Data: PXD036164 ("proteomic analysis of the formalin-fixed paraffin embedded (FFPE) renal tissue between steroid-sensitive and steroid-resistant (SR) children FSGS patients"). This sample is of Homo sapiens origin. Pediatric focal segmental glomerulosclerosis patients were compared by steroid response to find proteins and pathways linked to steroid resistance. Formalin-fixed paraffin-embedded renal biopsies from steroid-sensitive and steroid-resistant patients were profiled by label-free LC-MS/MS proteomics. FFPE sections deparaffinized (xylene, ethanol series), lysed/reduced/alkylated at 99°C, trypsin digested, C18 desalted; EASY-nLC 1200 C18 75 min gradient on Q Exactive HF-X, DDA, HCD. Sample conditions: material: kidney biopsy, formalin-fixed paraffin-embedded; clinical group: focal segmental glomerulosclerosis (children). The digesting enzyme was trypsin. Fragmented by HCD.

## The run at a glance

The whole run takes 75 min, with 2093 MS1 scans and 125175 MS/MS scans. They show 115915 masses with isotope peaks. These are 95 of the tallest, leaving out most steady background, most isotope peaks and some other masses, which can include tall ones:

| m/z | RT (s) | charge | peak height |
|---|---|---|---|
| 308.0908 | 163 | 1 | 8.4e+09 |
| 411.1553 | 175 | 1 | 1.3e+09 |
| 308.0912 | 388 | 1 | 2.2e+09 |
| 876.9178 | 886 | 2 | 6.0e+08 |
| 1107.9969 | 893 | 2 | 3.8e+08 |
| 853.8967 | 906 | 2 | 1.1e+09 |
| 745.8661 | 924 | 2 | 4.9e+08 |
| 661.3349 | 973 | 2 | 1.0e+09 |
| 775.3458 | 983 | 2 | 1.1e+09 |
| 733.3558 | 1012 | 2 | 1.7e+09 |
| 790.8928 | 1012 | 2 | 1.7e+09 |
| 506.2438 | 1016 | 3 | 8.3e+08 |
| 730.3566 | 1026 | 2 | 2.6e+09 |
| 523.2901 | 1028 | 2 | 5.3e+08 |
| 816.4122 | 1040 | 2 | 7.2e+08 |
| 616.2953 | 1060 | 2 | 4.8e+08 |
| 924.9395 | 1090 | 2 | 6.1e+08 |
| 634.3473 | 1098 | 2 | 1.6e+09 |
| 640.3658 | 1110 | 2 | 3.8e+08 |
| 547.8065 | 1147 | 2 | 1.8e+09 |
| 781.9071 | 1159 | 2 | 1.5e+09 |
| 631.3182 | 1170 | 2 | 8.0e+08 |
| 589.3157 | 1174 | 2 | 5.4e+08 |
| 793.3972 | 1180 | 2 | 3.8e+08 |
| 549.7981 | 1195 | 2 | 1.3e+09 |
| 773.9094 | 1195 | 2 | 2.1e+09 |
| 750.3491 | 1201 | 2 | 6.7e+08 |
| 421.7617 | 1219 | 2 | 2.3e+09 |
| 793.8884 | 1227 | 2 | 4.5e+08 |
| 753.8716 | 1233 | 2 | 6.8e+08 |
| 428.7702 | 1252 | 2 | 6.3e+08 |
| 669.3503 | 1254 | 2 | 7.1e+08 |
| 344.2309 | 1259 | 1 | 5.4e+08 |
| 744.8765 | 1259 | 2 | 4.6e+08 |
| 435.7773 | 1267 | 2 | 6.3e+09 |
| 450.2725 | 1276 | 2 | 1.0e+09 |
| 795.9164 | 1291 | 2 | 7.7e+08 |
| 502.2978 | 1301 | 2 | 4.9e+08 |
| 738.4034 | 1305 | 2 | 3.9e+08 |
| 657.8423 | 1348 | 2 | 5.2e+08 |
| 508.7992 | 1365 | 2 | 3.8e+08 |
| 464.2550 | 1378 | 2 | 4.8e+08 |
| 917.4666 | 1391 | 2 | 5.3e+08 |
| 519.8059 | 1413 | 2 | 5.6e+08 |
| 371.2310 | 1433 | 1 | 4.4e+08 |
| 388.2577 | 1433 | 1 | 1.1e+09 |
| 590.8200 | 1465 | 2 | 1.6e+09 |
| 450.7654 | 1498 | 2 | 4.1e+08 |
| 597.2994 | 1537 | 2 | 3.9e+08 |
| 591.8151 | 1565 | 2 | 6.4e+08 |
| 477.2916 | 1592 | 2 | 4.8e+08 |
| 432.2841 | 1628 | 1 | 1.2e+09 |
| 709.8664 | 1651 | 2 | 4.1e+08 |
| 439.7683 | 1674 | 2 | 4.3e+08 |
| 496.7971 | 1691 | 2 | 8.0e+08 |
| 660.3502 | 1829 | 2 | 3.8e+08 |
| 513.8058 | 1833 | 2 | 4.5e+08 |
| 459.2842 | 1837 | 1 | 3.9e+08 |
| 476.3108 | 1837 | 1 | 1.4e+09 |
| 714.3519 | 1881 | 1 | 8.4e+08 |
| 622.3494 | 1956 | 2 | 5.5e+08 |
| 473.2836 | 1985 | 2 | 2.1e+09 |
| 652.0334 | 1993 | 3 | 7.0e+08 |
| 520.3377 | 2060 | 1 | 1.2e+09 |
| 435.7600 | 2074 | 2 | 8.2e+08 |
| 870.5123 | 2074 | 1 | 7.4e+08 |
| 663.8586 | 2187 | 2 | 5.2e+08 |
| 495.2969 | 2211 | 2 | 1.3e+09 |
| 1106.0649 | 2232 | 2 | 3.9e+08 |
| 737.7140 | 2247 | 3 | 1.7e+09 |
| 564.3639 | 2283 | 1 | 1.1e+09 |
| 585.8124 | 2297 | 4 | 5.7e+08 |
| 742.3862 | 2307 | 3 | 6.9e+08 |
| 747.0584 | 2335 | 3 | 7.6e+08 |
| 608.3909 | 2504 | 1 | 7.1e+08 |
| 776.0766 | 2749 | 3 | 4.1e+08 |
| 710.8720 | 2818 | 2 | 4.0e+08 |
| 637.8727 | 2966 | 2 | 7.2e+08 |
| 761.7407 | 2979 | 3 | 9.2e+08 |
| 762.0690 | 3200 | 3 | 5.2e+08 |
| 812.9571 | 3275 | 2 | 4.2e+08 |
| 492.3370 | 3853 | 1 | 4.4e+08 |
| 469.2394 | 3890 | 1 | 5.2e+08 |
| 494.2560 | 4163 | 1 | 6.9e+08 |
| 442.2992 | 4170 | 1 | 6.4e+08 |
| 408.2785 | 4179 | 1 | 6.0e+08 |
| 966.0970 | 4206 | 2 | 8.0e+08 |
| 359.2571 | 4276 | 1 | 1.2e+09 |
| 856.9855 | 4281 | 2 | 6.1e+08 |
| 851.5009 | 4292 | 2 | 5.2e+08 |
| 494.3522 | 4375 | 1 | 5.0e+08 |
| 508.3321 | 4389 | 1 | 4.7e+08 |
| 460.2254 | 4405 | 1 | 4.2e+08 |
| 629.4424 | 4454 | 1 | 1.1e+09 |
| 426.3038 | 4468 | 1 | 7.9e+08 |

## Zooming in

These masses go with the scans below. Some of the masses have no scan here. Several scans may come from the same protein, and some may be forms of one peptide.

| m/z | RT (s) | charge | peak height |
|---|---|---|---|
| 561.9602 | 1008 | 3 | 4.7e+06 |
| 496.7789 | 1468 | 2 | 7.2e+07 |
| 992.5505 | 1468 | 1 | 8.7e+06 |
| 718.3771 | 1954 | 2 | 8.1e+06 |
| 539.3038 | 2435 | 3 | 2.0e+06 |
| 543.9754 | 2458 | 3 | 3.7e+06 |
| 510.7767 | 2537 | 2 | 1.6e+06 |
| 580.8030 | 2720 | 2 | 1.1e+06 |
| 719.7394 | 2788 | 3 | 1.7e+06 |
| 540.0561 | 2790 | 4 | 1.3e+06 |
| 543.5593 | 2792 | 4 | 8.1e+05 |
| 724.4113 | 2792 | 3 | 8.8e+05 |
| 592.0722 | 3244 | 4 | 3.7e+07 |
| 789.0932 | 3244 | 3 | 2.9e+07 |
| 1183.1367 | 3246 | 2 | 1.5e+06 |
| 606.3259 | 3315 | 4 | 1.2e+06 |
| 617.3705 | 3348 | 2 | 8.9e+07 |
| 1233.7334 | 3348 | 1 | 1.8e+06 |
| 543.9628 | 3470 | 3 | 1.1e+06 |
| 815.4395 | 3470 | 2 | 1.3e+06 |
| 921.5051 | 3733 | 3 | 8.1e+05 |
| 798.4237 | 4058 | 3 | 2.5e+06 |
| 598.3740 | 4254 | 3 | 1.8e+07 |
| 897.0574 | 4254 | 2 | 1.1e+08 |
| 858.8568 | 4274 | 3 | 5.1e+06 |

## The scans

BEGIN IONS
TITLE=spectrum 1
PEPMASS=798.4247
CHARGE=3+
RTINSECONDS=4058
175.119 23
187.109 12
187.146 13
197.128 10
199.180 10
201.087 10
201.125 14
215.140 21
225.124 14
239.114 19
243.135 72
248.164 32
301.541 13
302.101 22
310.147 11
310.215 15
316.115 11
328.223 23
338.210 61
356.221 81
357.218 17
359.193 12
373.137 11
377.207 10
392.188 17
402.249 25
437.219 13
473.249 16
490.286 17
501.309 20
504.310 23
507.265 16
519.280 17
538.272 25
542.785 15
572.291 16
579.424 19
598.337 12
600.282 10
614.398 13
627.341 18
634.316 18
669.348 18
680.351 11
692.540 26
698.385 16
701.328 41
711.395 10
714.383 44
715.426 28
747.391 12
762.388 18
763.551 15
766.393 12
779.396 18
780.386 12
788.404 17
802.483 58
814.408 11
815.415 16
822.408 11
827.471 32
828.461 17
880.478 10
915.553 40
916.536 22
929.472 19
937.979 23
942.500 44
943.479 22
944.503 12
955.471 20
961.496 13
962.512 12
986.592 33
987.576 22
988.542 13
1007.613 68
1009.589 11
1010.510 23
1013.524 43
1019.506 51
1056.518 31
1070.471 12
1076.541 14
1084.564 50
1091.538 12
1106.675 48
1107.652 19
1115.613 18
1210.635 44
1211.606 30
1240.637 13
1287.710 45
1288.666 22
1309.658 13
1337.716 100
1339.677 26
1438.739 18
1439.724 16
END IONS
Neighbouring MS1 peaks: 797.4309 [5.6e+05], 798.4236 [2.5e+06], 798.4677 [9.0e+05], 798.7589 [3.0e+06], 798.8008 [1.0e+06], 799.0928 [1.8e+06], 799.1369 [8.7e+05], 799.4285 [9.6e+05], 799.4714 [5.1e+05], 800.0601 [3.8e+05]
Putative IDs:
- (fo)-LTLYDIAHTPGVAADLSHIETK (80%)
Explained peaks: {"1337.716": "y13", "356.221": "b3", "243.135": "b2", "338.210": "b3-18", "1019.506": "y19^2+", "1084.564": "y10", "714.383": "y6", "942.500": "y8", "1013.524": "y9", "827.471": "y7", "248.164": "y2", "1056.518": "b9", "1010.510": "y19-18^2+", "328.223": "a3", "937.979": "y18^2+", "943.479": "b18-18^2+", "215.140": "a2", "955.471": "b8", "239.114": "HT internal", "929.472": "y18-17^2+", "669.348": "y13^2+", "1438.739": "y14", "627.341": "y5", "779.396": "y15-18^2+", "634.316": "b5", "788.404": "y15^2+", "519.280": "b4", "490.286": "y4", "507.265": "y9^2+", "815.415": "y16-17^2+", "542.785": "y10^2+", "201.125": "LS internal", "225.124": "b2-18", "1240.637": "y12", "1309.658": "b12", "359.193": "y3-18", "747.391": "b6", "880.478": "y17^2+", "377.207": "y3"}

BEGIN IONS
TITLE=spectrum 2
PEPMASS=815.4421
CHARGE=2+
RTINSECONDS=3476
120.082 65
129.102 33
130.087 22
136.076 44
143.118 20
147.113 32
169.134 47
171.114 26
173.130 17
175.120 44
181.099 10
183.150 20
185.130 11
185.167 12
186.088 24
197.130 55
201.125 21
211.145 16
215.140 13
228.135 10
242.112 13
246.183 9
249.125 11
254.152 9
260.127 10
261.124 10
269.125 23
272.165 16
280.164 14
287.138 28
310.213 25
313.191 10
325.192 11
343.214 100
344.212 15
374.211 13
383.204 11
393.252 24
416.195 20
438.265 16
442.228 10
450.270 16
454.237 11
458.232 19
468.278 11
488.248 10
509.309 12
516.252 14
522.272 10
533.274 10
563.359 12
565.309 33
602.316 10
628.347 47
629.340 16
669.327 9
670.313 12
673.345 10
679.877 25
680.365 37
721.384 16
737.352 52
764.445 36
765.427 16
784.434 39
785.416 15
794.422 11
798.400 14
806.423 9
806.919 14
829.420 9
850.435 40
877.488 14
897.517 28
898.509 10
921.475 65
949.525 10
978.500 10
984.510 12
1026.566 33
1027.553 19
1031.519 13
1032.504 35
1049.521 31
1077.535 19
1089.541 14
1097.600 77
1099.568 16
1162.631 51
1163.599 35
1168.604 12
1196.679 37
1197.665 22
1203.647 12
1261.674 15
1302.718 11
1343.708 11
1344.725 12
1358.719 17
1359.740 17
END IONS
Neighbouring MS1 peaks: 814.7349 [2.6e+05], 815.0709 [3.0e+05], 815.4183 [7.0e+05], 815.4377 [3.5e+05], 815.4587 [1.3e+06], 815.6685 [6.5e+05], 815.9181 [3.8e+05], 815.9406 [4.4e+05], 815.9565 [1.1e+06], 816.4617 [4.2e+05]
Putative IDs:
- ANTFVAELK(fo)GLDPAR (90%)
Explained peaks: {"343.214": "y3", "1097.600": "y10", "120.082": "F immonium", "628.347": "y6", "175.120": "y1", "784.434": "y7", "1196.679": "y11", "1026.566": "y9", "897.517": "y8", "287.138": "b3", "186.088": "b2", "269.125": "b3-18", "416.195": "b4-18", "458.232": "y4", "806.919": "precursor-17^2+", "516.252": "b5-17", "984.510": "b9-18", "533.274": "b5", "806.423": "precursor-18^2+", "829.420": "b8-17"}

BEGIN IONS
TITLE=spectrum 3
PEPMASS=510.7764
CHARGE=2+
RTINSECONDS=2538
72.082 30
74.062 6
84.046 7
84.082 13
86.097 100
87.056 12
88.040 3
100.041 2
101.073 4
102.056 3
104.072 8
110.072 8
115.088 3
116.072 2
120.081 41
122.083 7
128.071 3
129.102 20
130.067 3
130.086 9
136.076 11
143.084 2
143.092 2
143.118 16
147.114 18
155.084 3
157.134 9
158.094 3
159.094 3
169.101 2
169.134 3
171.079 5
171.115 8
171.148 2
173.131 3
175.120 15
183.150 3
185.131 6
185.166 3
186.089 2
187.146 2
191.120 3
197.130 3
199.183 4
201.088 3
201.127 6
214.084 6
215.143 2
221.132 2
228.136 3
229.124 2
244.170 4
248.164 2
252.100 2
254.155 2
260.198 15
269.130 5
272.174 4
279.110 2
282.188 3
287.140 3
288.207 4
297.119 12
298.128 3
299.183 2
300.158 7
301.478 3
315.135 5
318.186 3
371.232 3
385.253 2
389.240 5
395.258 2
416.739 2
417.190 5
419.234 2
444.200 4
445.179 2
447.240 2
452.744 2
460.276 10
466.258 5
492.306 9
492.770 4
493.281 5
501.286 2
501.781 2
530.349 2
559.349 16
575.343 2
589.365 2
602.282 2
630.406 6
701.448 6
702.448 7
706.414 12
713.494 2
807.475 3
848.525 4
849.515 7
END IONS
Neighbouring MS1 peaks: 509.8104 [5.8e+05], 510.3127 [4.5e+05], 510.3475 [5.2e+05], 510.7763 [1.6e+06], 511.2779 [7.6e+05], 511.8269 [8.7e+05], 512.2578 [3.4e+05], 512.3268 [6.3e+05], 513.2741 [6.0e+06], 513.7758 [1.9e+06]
Putative IDs:
- (fo)-ANTFVAELK (90%)
Explained peaks: {"86.097": "L/I immonium", "120.081": "F immonium", "72.082": "V immonium", "129.102": "y1-18", "147.114": "y1", "143.118": "VA-28 internal", "559.349": "y5", "260.198": "y2", "84.082": "K-17 immonium", "297.119": "b3-18", "706.414": "y6", "87.056": "N immonium", "460.276": "y4", "130.086": "y1-17", "171.115": "VA internal", "84.046": "E-18 immonium", "300.158": "VAE internal", "74.062": "T immonium", "214.084": "b2", "315.135": "b3", "389.240": "y3", "287.140": "a3", "371.232": "y3-18", "102.056": "E immonium", "318.186": "FVA internal", "201.088": "AE internal", "807.475": "y7", "419.234": "TFVA internal", "452.744": "y8-17^2+", "100.041": "b1", "186.089": "a2", "445.179": "b4-17"}

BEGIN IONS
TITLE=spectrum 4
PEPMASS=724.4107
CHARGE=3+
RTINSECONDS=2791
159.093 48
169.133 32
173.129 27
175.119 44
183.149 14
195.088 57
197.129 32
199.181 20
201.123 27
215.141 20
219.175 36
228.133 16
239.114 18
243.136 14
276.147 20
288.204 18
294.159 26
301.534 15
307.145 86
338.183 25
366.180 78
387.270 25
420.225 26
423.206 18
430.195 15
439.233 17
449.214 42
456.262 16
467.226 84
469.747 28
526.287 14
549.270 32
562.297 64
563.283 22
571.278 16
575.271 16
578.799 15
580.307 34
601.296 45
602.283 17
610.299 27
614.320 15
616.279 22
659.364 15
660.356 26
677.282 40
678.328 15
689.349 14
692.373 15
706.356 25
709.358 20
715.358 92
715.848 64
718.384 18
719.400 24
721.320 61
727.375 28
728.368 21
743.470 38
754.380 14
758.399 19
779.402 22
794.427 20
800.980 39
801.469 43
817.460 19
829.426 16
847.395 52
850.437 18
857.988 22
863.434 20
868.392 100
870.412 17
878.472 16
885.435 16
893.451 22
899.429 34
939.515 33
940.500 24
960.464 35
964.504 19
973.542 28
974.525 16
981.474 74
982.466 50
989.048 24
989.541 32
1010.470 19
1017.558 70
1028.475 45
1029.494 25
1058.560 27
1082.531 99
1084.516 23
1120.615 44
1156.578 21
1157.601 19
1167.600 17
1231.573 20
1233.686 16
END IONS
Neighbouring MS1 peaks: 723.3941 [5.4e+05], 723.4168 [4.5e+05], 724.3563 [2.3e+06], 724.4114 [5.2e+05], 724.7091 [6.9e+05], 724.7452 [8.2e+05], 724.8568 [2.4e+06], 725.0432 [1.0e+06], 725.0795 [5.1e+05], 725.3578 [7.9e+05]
Putative IDs:
- HGVYNPNK(me2)IFGVTTLDIVR (85%)
Explained peaks: {"1017.558": "y18^2+", "195.088": "b2", "1120.615": "y10", "175.119": "y1", "800.980": "y14^2+", "939.515": "y16^2+", "989.541": "y17^2+ 13C", "469.747": "b8^2+", "294.159": "b3", "387.270": "y3", "940.500": "b17-18^2+", "719.400": "b13-18^2+", "989.048": "y17^2+", "857.988": "y15^2+", "276.147": "b3-18", "526.287": "b9^2+", "243.136": "y4-17^2+"}

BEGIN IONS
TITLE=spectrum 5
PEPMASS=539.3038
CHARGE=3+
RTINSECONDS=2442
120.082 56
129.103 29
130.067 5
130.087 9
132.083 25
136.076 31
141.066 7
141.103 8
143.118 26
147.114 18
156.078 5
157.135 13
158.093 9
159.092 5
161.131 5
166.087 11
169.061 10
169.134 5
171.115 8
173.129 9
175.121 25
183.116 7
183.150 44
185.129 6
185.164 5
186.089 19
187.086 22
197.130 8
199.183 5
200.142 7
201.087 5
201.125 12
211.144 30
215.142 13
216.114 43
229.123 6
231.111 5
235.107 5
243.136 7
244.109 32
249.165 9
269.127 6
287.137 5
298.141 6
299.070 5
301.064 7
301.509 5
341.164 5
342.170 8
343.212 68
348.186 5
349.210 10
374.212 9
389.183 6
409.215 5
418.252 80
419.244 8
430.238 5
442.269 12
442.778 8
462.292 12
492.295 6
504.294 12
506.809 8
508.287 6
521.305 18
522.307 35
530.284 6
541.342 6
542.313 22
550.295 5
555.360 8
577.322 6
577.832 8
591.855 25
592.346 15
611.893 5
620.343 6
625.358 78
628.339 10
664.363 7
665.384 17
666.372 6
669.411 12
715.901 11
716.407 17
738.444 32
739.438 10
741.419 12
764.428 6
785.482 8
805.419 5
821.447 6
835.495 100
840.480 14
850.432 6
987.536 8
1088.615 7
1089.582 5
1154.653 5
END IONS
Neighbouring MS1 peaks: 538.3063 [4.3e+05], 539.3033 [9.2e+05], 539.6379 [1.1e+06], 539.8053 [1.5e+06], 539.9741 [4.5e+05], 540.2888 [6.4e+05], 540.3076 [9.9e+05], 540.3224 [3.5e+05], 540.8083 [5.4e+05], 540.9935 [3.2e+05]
Compared with scan 2, this peptide measures about 13.98 Da lighter. Recurring here: scan 2's b2, b3, y1, y3 and y6.
Putative IDs:
- ANTFVAELK(me)GLDPAR (80%)
- ANTFVAE(me)LKGLDPAR (5%)
Explained peaks (best match): {"343.212": "y3", "120.082": "F immonium", "175.121": "y1", "591.855": "y11^2+", "542.313": "y10^2+", "186.089": "b2", "665.384": "y12^2+", "716.407": "y13^2+ 13C", "442.269": "y8^2+", "715.901": "y13^2+", "169.061": "b2-17", "628.339": "y6", "158.093": "a2", "269.127": "b3-18", "764.428": "y14-17^2+", "287.137": "b3"}

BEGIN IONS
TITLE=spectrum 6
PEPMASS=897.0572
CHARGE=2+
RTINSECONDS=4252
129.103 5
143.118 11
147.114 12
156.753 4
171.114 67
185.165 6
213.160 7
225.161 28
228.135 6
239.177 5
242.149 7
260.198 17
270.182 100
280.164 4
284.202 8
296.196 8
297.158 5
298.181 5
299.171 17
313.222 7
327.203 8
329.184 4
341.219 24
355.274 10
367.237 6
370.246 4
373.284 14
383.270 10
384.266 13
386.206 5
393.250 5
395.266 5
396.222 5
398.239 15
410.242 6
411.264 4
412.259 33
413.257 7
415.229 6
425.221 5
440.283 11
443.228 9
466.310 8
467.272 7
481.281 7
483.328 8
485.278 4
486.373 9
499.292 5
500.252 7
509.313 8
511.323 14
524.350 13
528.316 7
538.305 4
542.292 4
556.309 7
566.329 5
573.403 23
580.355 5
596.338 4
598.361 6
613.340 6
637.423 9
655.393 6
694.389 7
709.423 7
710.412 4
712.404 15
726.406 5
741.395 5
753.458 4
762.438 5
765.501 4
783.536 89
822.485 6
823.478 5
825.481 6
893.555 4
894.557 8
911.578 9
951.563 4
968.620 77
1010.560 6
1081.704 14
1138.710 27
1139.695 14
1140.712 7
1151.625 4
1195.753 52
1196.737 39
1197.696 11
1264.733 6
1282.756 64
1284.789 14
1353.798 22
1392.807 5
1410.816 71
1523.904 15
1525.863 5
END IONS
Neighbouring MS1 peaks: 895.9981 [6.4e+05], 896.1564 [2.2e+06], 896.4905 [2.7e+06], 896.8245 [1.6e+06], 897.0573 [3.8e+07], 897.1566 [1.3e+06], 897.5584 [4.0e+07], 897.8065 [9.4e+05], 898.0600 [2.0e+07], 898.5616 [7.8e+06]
Putative IDs:
- VAVLGASGGIGQPLSLLLK (99%)
Explained peaks: {"270.182": "b3", "783.536": "y7", "968.620": "y9", "1410.816": "y15", "171.114": "b2", "1282.756": "y13", "1195.753": "y12", "1138.710": "y11", "341.219": "AVLG internal", "573.403": "y5", "1353.798": "y14", "299.171": "IGQ internal", "260.198": "y2", "1523.904": "y16", "712.404": "b9", "511.323": "b6", "373.284": "y3", "1081.704": "y10", "524.350": "PLSLL internal", "147.114": "y1", "143.118": "a2", "440.283": "b5", "383.270": "b4", "355.274": "y3-18", "486.373": "y4", "911.578": "y8", "894.557": "y8-17", "483.328": "a6", "694.389": "b9-18", "213.160": "VL internal", "242.149": "LGA internal", "825.481": "b10", "598.361": "b7", "228.135": "GGI internal", "185.165": "VL-28 internal", "1010.560": "b12", "1392.807": "y15-18", "396.222": "IGQP internal", "129.103": "y1-18", "580.355": "b7-18", "411.264": "PLSL internal", "753.458": "y16-18^2+", "329.184": "LGAS internal"}

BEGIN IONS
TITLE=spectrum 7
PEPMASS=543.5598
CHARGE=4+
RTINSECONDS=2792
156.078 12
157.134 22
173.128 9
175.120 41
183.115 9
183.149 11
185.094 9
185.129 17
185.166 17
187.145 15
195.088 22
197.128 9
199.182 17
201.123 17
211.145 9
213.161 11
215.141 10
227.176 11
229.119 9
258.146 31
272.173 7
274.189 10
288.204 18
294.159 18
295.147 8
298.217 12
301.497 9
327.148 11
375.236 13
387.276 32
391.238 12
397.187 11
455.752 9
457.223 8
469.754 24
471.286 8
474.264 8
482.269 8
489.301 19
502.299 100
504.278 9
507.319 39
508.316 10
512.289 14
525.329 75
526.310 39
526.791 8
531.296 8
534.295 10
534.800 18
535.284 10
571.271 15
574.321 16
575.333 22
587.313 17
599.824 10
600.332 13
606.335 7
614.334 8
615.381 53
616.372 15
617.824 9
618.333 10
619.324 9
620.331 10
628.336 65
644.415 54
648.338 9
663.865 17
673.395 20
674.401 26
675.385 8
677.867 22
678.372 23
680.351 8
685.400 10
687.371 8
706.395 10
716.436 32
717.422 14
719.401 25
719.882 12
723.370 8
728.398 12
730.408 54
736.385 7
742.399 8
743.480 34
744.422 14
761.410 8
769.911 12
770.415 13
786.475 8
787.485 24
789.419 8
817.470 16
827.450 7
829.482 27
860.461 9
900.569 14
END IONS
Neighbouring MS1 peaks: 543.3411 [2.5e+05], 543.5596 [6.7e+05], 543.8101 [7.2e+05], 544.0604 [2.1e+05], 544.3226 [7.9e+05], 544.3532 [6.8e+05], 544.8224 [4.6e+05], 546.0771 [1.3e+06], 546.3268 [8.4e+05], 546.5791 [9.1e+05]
The same neutral mass as scan 4, in a different charge state and at about the same time. Recurring here: that scan's b2, b3, b8^2+, y1 and y3.
Putative IDs:
- HGVYNPNK(me2)IFGVTTLDIVR (85%)
Explained peaks: {"502.299": "y4", "628.336": "b11^2+", "615.381": "y5", "175.120": "y1", "387.276": "y3", "716.436": "y6", "258.146": "GVT internal", "719.401": "b13-18^2+", "469.754": "b8^2+", "678.372": "b12^2+ 13C", "677.867": "b12^2+", "195.088": "b2", "294.159": "b3", "817.470": "y7", "571.271": "b5", "770.415": "b14-17^2+", "719.882": "b13-17^2+", "728.398": "b13^2+", "769.911": "b14-18^2+", "599.824": "b10^2+", "274.189": "y2", "619.324": "b11-18^2+", "457.223": "b4"}

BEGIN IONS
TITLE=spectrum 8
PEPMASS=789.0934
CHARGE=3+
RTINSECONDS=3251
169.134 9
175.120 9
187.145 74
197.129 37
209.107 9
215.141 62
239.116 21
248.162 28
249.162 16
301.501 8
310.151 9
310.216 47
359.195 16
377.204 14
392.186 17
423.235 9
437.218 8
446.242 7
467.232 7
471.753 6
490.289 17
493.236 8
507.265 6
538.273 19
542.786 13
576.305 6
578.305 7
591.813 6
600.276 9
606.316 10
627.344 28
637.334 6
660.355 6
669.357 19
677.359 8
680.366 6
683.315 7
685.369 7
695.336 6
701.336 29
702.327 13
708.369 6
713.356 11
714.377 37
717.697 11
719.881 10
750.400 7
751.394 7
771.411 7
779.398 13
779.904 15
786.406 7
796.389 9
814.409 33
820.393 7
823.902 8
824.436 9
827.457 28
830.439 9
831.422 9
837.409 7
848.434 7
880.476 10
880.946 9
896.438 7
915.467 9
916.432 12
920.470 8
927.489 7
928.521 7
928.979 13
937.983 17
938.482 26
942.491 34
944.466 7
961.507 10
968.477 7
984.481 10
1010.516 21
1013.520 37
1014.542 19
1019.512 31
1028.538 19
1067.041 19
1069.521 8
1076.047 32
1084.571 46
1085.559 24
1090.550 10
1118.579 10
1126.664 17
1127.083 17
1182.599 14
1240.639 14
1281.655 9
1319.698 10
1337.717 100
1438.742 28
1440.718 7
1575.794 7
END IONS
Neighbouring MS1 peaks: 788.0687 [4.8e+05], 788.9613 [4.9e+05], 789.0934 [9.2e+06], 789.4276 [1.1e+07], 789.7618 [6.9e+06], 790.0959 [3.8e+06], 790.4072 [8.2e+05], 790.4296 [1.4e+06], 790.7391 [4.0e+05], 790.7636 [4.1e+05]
Putative IDs:
- LTLYDIAHTPGVAADLSHIETK (99%)
Explained peaks: {"1337.717": "y13", "187.145": "a2", "215.141": "b2", "310.216": "b3-18", "1084.571": "y10", "1013.520": "y9", "197.129": "b2-18", "714.377": "y6", "942.491": "y8", "1076.047": "y20^2+", "1019.512": "y19^2+", "827.457": "y7", "1438.742": "y14", "627.344": "y5", "248.162": "y2", "938.482": "b18^2+", "1010.516": "b9-18", "669.357": "y13^2+", "1028.538": "b9", "1067.041": "y20-18^2+", "937.983": "y18^2+", "490.289": "y4", "359.195": "y3-18", "779.904": "y15-17^2+", "1182.599": "b11", "377.204": "y3", "1240.639": "y12", "779.398": "y15-18^2+", "928.979": "y18-18^2+", "542.786": "y10^2+", "606.316": "b5", "880.476": "y17^2+", "719.881": "y14^2+", "1319.698": "y13-18", "310.151": "AHT internal", "423.235": "IAHT internal", "927.489": "b8", "751.394": "y21^3+", "1575.794": "y15", "471.753": "y8^2+", "507.265": "y9^2+", "660.355": "y13-18^2+", "591.813": "b11^2+"}

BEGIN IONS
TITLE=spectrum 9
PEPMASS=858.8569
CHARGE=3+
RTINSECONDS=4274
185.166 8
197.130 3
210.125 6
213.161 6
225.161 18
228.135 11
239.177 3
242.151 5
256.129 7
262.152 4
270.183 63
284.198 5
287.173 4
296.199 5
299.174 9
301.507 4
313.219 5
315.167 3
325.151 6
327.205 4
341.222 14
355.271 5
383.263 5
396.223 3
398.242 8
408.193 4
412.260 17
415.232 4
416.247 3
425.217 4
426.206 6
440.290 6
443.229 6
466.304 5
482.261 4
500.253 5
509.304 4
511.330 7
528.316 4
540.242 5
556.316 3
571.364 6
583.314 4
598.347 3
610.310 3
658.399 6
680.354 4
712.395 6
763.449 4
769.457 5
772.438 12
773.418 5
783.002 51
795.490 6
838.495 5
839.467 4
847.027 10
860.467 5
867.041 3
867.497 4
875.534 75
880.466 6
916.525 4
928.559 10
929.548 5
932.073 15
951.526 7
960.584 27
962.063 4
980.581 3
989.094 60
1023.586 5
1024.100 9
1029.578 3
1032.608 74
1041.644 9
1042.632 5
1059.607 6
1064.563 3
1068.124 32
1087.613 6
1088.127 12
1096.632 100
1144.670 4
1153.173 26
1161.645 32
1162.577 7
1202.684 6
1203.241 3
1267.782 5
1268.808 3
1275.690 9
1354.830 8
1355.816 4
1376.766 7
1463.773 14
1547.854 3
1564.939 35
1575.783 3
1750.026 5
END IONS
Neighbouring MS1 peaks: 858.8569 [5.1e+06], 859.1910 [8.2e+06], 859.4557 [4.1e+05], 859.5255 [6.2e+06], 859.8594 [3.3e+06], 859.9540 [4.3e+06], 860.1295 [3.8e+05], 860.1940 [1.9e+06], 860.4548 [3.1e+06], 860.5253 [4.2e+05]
Against scan 6, the neutral mass is about 781.45 Da heavier. The peaks in common include scan 6's b3, b4, b5, b6, b7 and b9. Moved by the same mass: that scan's y1 to 928.559 (y8 here), y2 to 1041.644 (y9 here), y5 to 1354.830 (y12 here).
Putative IDs:
- VAVLGASGGIGQPLSLLLK(me2)NSPLVSR (90%)
Explained peaks: {"1096.632": "y22^2+", "875.534": "y16^2+", "1032.608": "y20^2+", "270.183": "b3", "989.094": "y19^2+", "783.002": "y14^2+", "1068.124": "y21^2+", "960.584": "y18^2+", "1153.173": "y23^2+", "932.073": "y17^2+", "1088.127": "y22-17^2+", "772.438": "y7", "228.135": "GGI internal", "847.027": "y15^2+", "928.559": "y8", "1024.100": "y20-17^2+", "299.174": "IGQ internal", "1041.644": "y9", "1354.830": "y12", "185.166": "VL-28 internal", "511.330": "b6", "571.364": "y5", "440.290": "b5", "658.399": "y6", "213.161": "VL internal", "1202.684": "b14-18", "1059.607": "y21-17^2+", "712.395": "b9", "355.271": "a4", "838.495": "y15-17^2+", "383.263": "b4", "1750.026": "y16", "242.151": "LGA internal", "284.198": "AVL internal", "262.152": "y2", "1144.670": "y23-17^2+", "598.347": "b7", "315.167": "SGGI internal", "396.223": "IGQP internal", "980.581": "y19-17^2+"}

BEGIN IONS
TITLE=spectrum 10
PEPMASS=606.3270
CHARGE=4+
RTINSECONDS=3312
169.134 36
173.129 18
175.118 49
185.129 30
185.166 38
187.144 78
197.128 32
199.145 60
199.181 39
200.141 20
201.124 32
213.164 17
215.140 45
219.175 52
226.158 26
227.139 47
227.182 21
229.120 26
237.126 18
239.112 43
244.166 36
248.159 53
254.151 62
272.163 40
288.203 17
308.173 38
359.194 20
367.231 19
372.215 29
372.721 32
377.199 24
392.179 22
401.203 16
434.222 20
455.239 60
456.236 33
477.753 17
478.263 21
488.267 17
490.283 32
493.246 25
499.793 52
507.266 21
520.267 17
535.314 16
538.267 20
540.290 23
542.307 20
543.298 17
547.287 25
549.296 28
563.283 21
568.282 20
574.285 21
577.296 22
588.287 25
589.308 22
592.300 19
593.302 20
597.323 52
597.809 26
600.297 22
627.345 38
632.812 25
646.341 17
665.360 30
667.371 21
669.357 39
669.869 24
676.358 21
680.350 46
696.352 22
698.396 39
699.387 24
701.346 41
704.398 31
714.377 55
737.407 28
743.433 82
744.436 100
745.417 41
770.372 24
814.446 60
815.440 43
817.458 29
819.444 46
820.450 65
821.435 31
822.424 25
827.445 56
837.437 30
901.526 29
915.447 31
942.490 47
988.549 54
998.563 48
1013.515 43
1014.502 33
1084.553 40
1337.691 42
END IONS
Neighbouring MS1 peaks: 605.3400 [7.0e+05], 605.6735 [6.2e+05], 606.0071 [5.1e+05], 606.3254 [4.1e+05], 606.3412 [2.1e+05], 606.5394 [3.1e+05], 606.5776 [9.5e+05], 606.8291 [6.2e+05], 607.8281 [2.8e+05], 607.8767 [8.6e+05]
Putative IDs:
- (cam)-LTLYDIAHTPGVAADLSHIETK (20%)
- LTLYDIAH(cam)TPGVAADLSHIETK (10%)
Explained peaks (best match): {"254.151": "b2-18", "714.377": "y6", "248.159": "y2", "942.490": "y8", "1013.515": "y9", "1337.691": "y13", "272.163": "b2", "1084.553": "y10", "669.357": "y13^2+", "627.345": "y5", "244.166": "a2", "490.283": "y4", "669.869": "b12^2+", "377.199": "y3", "507.266": "y9^2+", "359.194": "y3-18", "367.231": "b3-18"}

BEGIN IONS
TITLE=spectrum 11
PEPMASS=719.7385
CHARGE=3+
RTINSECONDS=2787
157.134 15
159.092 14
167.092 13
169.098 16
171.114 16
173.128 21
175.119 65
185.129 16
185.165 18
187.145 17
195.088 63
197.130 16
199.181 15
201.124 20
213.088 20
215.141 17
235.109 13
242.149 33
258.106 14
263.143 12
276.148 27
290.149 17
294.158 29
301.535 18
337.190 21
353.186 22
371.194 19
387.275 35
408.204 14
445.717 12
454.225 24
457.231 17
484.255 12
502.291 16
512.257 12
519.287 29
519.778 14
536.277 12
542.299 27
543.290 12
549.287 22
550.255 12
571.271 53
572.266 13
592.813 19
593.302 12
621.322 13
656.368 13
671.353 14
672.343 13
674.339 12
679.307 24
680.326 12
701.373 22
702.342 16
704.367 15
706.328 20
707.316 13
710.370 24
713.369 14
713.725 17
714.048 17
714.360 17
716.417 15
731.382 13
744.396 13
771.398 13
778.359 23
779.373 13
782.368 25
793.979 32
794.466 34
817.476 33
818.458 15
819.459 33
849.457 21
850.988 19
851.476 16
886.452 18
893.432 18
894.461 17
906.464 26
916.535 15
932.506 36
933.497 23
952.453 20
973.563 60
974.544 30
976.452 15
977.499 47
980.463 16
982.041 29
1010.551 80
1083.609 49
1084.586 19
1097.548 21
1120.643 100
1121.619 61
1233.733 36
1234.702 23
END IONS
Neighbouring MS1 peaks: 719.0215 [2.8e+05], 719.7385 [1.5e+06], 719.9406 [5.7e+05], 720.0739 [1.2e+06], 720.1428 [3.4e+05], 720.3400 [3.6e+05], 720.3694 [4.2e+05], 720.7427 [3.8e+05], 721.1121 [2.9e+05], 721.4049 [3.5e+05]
Against scan 7, the neutral mass is about 14.02 Da lighter. Recurring here: scan 7's b2, b3, b5, y1, y3, y4 and y7. Shifted by that mass, divided by the ion's charge: that scan's b10^2+ to 592.813, b11^2+ to 621.322.
Putative IDs:
- HGVYNPNK(me)IFGVTTLDIVR (90%)
Explained peaks: {"1120.643": "y10", "1010.551": "y18^2+", "175.119": "y1", "195.088": "b2", "973.563": "y9", "571.271": "b5", "1233.733": "y11", "932.506": "y16^2+", "387.275": "y3", "817.476": "y7", "819.459": "b15-18^2+", "793.979": "y14^2+", "982.041": "y17^2+", "294.158": "b3", "519.287": "b9^2+", "276.148": "b3-18", "906.464": "b8-18", "782.368": "b7", "454.225": "b8-17^2+", "933.497": "b17-18^2+", "173.128": "VT-28 internal", "201.124": "VT internal", "850.988": "y15^2+", "592.813": "b10^2+", "713.725": "precursor-18^3+", "714.048": "precursor-17^3+", "502.291": "y4", "716.417": "y6", "916.535": "y8", "621.322": "b11^2+", "167.092": "a2"}

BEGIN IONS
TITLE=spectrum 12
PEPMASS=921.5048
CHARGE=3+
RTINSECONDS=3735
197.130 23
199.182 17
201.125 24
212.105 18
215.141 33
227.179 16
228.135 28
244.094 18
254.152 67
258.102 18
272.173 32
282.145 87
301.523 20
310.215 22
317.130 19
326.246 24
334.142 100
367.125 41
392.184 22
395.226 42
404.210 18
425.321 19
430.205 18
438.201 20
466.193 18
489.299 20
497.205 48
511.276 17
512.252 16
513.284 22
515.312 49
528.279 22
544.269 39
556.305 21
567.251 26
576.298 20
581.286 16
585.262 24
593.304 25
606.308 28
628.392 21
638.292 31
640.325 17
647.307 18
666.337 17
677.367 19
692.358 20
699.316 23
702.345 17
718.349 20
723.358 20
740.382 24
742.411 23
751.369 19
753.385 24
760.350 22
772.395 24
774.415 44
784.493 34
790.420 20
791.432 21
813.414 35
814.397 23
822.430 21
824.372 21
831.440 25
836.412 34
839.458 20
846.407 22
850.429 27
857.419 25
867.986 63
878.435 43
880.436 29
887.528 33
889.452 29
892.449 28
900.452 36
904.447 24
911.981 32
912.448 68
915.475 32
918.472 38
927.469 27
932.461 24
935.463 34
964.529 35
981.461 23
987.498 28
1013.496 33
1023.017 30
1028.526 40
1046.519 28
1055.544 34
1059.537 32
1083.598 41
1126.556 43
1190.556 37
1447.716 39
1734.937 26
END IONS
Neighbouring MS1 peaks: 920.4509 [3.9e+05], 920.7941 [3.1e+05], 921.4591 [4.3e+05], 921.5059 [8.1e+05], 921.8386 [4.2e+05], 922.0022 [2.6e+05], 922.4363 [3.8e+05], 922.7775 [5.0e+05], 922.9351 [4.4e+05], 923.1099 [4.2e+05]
Putative IDs: unidentified

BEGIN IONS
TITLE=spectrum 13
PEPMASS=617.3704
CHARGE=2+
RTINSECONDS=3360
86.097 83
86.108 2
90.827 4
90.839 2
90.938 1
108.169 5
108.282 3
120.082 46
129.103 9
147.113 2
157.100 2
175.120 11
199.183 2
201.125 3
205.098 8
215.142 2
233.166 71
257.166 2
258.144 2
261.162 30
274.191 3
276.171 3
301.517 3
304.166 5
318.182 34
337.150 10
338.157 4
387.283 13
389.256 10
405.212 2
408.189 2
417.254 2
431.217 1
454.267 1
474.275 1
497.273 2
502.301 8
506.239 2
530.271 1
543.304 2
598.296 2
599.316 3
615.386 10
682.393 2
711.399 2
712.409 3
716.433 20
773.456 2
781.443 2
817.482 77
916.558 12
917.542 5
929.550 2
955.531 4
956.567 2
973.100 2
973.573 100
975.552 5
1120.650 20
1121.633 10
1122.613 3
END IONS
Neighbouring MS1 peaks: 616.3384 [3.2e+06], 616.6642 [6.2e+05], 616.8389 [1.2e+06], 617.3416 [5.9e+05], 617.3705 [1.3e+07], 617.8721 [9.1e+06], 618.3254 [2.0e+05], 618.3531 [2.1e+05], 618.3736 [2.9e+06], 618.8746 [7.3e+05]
Against scan 11, this peptide measures about 923.47 Da lighter. Shared peaks include that scan's y1, y4, y6, y7, y9 and y10.
Putative IDs:
- IFGVTTLDIVR (99%)
Explained peaks: {"973.573": "y9", "86.097": "L/I immonium", "817.482": "y7", "233.166": "a2", "120.082": "F immonium", "318.182": "b3", "261.162": "b2", "1120.650": "y10", "716.433": "y6", "916.558": "y8", "175.120": "y1", "389.256": "a4", "615.386": "y5", "502.301": "y4", "205.098": "FG internal", "304.166": "FGV internal", "274.191": "y2", "201.125": "VT internal", "257.166": "y2-17", "417.254": "b4", "215.142": "TL internal", "431.217": "TTLD internal"}

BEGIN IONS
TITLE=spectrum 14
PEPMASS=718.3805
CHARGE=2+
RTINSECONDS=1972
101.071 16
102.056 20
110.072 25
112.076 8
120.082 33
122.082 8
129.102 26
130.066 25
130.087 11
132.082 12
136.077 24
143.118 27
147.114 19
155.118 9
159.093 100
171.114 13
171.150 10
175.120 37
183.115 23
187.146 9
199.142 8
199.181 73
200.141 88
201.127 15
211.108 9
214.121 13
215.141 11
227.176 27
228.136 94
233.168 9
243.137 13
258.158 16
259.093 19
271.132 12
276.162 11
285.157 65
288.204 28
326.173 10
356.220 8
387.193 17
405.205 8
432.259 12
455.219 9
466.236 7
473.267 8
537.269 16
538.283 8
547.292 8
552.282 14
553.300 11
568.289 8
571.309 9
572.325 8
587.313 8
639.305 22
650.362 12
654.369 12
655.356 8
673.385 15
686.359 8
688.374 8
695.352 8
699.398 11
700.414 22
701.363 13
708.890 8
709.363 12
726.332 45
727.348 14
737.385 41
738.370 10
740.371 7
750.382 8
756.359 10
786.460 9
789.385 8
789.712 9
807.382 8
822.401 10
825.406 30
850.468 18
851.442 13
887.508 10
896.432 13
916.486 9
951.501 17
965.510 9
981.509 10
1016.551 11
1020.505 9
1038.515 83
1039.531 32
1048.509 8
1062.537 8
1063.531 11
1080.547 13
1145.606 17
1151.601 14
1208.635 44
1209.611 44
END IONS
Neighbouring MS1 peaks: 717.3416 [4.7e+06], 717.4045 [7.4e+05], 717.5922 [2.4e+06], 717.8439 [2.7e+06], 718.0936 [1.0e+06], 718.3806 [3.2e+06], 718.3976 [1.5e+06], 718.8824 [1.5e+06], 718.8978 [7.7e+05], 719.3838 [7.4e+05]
Putative IDs:
- NLGIGK(fo)VSSFEEK (90%)
Explained peaks: {"228.136": "b2", "200.141": "a2", "1038.515": "y9", "285.157": "b3", "726.332": "y6", "1208.635": "y11", "120.082": "F immonium", "825.406": "y7", "129.102": "y1-18", "639.305": "y5", "102.056": "E immonium", "147.114": "y1", "387.193": "y3-18", "1151.601": "y10", "130.087": "y1-17", "276.162": "y2", "981.509": "y8", "211.108": "b2-17", "1020.505": "y9-18", "405.205": "y3"}

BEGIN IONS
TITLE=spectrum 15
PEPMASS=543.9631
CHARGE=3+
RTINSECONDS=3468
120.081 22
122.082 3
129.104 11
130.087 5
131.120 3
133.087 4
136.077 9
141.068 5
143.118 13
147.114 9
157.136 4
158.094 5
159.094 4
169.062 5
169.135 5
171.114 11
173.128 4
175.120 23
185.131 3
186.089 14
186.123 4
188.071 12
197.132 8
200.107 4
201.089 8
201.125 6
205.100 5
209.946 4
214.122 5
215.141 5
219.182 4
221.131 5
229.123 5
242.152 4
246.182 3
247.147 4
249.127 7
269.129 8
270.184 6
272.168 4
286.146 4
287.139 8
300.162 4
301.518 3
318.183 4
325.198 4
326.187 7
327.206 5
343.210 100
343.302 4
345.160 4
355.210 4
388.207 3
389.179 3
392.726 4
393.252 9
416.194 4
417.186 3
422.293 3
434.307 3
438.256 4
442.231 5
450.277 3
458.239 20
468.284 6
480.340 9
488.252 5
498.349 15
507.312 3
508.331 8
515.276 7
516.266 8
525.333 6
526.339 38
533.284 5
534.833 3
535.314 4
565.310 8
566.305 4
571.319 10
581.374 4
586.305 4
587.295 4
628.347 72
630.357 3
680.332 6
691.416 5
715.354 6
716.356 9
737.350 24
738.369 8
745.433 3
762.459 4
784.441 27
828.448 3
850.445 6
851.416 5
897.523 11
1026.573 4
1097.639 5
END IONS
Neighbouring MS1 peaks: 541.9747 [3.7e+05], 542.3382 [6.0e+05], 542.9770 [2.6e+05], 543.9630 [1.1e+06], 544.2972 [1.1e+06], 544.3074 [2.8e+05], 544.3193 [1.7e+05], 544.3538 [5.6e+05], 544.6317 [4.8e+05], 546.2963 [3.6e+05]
Same neutral mass as scan 2, at another charge and at about the same time. Recurring here: scan 2's b5, y1, y3, y4, y6, y7, y8 and y9.
Putative IDs:
- ANTFVAELK(fo)GLDPAR (90%)
Explained peaks: {"343.210": "y3", "628.347": "y6", "784.441": "y7", "175.120": "y1", "120.081": "F immonium", "458.239": "y4", "186.089": "b2", "143.118": "VA-28 internal", "171.114": "VA internal", "897.523": "y8", "571.319": "y5", "287.139": "b3", "201.089": "AE internal", "269.129": "b3-18", "249.127": "TF internal", "326.187": "y3-17", "270.184": "LK(fo) internal", "715.354": "b7-18", "158.094": "a2", "442.231": "K(fo)GLD internal", "214.122": "K(fo)G internal", "221.131": "TF-28 internal", "533.284": "b5", "169.062": "b2-17", "327.206": "LK(fo)G internal", "247.147": "FV internal", "587.295": "b6-17", "416.194": "b4-18", "392.726": "y7^2+", "318.183": "FVA internal", "1026.573": "y9", "586.305": "b6-18", "828.448": "b8-18", "417.186": "b4-17"}

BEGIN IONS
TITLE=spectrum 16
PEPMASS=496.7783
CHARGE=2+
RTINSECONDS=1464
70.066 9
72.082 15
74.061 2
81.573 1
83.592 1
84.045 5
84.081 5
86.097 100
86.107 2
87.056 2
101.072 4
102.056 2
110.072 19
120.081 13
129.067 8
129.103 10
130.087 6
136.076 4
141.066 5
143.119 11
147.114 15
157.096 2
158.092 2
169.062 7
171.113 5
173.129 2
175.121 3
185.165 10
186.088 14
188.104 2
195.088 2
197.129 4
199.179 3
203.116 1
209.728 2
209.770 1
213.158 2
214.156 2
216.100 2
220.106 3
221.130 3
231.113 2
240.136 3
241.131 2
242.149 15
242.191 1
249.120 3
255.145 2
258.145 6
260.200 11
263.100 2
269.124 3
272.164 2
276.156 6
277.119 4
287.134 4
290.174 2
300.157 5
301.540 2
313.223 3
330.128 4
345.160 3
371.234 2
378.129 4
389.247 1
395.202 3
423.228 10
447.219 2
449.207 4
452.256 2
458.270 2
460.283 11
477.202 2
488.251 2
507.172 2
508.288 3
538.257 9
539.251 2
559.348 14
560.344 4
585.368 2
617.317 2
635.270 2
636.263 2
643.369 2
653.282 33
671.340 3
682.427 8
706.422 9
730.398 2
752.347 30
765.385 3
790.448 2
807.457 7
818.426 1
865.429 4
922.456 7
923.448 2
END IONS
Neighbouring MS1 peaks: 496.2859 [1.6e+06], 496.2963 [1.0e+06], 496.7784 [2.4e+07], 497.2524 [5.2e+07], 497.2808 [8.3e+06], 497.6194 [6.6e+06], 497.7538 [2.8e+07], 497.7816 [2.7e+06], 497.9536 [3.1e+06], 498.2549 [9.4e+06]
Relative to scan 3, the neutral mass is about 28.00 Da lighter. Shared peaks include that scan's y1, y2, y3, y4, y5, y6 and y7. Shifted by that mass: that scan's b2 to 186.088, b3 to 287.134.
Putative IDs:
- ANTFVAELK (99%)
Explained peaks: {"86.097": "L/I immonium", "72.082": "V immonium", "147.114": "y1", "559.348": "y5", "186.088": "b2", "120.081": "F immonium", "460.283": "y4", "260.200": "y2", "143.119": "VA-28 internal", "129.103": "y1-18", "706.422": "y6", "807.457": "y7", "169.062": "b2-17", "130.087": "y1-17", "84.045": "E-18 immonium", "171.113": "VA internal", "84.081": "K-17 immonium", "300.157": "VAE internal", "287.134": "b3", "269.124": "b3-18", "452.256": "y8-18^2+", "371.234": "y3-18", "87.056": "N immonium", "74.061": "T immonium", "158.092": "a2", "188.104": "NT-28 internal", "216.100": "NT internal", "102.056": "E immonium", "790.448": "y7-17", "389.247": "y3"}

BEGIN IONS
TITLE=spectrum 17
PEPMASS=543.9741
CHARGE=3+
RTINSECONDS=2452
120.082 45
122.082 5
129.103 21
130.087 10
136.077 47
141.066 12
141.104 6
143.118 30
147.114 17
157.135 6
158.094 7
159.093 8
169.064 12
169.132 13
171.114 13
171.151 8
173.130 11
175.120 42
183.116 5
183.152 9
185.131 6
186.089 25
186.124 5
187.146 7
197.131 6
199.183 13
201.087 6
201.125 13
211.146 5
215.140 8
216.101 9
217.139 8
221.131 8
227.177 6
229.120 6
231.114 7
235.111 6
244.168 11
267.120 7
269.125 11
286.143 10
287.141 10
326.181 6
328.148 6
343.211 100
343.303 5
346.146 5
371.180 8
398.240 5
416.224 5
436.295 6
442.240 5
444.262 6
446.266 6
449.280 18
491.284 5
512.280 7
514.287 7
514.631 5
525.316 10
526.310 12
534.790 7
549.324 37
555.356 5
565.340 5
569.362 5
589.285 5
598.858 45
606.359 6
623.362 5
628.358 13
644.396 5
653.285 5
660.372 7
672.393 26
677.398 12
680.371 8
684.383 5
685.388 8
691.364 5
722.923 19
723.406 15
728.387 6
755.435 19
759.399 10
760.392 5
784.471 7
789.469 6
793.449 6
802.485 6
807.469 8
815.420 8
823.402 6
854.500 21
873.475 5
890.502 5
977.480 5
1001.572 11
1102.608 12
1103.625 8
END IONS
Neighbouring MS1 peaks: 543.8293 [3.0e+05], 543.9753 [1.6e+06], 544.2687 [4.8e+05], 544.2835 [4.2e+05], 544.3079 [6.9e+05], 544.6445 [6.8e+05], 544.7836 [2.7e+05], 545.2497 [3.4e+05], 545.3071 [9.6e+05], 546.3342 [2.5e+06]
The same neutral mass as scan 2, in a different charge state, but 17 min earlier. A modification may sit on another residue here, which would move the fragments between the two sites. Recurring here: that scan's b2, b3, y1 and y3.
Putative IDs:
- ANTFVAELK(me2)GLDPAR (85%)
Explained peaks: {"343.211": "y3", "598.858": "y11^2+", "120.082": "F immonium", "175.120": "y1", "549.324": "y10^2+", "672.393": "y12^2+", "186.089": "b2", "722.923": "y13^2+", "449.280": "y8^2+", "169.064": "b2-17", "269.125": "b3-18", "286.143": "GLD internal", "287.141": "b3", "158.094": "a2", "784.471": "y7", "326.181": "y3-17"}

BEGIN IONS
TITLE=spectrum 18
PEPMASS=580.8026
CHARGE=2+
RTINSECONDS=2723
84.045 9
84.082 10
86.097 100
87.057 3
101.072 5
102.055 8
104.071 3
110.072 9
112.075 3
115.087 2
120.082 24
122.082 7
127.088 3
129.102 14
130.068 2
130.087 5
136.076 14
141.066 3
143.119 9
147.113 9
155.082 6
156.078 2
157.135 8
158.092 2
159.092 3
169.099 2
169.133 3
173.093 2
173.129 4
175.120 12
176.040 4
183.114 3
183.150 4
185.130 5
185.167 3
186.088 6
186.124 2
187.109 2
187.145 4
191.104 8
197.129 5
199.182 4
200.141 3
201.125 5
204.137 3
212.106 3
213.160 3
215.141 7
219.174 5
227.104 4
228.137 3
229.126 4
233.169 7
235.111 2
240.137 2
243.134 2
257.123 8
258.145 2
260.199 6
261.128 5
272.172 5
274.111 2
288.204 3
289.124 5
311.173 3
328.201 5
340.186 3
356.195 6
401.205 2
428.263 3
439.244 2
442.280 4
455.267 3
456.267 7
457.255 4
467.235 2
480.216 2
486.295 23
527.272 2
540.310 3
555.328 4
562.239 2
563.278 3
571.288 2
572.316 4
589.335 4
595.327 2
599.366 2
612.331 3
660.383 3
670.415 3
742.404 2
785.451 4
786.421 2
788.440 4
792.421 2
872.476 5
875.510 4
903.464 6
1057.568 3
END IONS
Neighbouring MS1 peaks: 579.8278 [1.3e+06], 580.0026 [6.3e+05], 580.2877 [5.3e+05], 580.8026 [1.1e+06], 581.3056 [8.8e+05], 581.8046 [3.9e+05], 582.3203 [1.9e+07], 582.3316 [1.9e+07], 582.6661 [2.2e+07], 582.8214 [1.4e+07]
Putative IDs:
- (fo)-M(ox)ISDAIPELK (75%)
Explained peaks: {"86.097": "L/I immonium", "486.295": "y4", "129.102": "y1-18", "84.082": "K-17 immonium", "147.113": "y1", "84.045": "E-18 immonium", "102.055": "E immonium", "260.199": "y2", "872.476": "y8", "261.128": "a2", "289.124": "b2", "130.087": "y1-17", "176.040": "b1", "785.451": "y7", "340.186": "IPE internal", "670.415": "y6"}

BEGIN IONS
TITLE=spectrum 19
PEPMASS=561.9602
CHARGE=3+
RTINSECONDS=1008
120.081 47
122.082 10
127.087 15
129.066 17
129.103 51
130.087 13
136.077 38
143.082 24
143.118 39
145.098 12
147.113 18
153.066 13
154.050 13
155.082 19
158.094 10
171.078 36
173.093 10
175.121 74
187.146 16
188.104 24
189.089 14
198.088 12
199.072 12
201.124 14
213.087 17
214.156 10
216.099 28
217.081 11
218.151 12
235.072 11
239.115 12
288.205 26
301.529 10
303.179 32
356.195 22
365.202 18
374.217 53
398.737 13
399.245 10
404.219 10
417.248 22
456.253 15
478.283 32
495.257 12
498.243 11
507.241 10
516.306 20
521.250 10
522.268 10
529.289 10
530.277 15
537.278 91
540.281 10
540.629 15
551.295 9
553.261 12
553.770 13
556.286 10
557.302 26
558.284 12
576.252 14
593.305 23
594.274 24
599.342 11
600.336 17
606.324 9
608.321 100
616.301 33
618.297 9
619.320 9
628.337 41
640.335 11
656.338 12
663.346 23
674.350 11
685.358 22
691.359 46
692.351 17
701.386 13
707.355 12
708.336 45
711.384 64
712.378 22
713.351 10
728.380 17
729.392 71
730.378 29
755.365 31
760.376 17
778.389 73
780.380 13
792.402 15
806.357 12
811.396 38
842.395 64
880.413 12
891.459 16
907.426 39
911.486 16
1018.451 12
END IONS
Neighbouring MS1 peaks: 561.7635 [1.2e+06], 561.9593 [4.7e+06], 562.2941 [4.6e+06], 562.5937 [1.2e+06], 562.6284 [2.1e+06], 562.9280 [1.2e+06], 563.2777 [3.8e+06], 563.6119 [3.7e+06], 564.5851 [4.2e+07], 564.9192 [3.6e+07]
Putative IDs:
- AK(me)AGAGSATLSM(ox)AYAGAR (85%)
Explained peaks: {"608.321": "y6", "537.278": "y5", "175.121": "y1", "778.389": "y8-64", "729.392": "b9", "842.395": "y8", "711.384": "b9-18", "374.217": "y4", "691.359": "b15^2+", "628.337": "b8", "136.077": "Y immonium", "303.179": "y3", "755.365": "y7", "216.099": "AGS internal", "557.302": "b7", "712.378": "b9-17", "356.195": "b9-18^2+", "365.202": "b9^2+", "911.486": "b11-18", "456.253": "b11-18^2+", "198.088": "AGS-18 internal", "158.094": "y1-17", "540.281": "b7-17", "556.286": "precursor-17^3+", "214.156": "b2"}

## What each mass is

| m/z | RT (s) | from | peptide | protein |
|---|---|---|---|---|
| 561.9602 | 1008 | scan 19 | AK(me)AGAGSATLSM(ox)AYAGAR | MDH2 |
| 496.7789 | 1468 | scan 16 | ANTFVAELK | MDH2 |
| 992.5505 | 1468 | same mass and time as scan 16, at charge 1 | ANTFVAELK | MDH2 |
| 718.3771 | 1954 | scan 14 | NLGIGK(fo)VSSFEEK | MDH2 |
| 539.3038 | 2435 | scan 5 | ANTFVAELK(me)GLDPAR (site uncertain) | MDH2 |
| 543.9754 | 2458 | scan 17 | ANTFVAELK(me2)GLDPAR | MDH2 |
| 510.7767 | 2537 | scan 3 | (fo)-ANTFVAELK | MDH2 |
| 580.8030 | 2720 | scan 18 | (fo)-M(ox)ISDAIPELK (uncertain) | MDH2, if the peptide is right |
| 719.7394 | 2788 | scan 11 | HGVYNPNK(me)IFGVTTLDIVR | MDH2 |
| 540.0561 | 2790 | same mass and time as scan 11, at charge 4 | HGVYNPNK(me)IFGVTTLDIVR | MDH2 |
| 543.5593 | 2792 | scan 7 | HGVYNPNK(me2)IFGVTTLDIVR | MDH2 |
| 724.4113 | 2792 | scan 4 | HGVYNPNK(me2)IFGVTTLDIVR | MDH2 |
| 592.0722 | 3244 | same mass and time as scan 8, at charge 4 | LTLYDIAHTPGVAADLSHIETK | MDH2 |
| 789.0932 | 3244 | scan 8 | LTLYDIAHTPGVAADLSHIETK | MDH2 |
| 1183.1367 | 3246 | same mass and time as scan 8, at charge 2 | LTLYDIAHTPGVAADLSHIETK | MDH2 |
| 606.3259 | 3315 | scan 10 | (cam)-LTLYDIAHTPGVAADLSHIETK (only a guess) | MDH2, if the peptide is right |
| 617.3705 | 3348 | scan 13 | IFGVTTLDIVR | MDH2 |
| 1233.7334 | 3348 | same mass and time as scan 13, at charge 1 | IFGVTTLDIVR | MDH2 |
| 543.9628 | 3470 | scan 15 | ANTFVAELK(fo)GLDPAR | MDH2 |
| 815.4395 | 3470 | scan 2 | ANTFVAELK(fo)GLDPAR | MDH2 |
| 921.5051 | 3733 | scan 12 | no label | - |
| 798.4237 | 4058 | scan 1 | (fo)-LTLYDIAHTPGVAADLSHIETK (uncertain) | MDH2, if the peptide is right |
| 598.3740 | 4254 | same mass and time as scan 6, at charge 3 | VAVLGASGGIGQPLSLLLK | MDH2 |
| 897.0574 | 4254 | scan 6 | VAVLGASGGIGQPLSLLLK | MDH2 |
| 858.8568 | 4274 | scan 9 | VAVLGASGGIGQPLSLLLK(me2)NSPLVSR | MDH2 |

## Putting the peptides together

- Scans 2, 3, 4, 5, 6, 7, 8, 9, 11, 13, 14, 15, 16, 17 and 19: 9 peptides of Malate dehydrogenase, mitochondrial (MDH2, P40926). These scans cover residues 27-74, 158-191, 240-257 and 302-314 of its 338 residues. Scans 1, 10 and 18 may belong here too.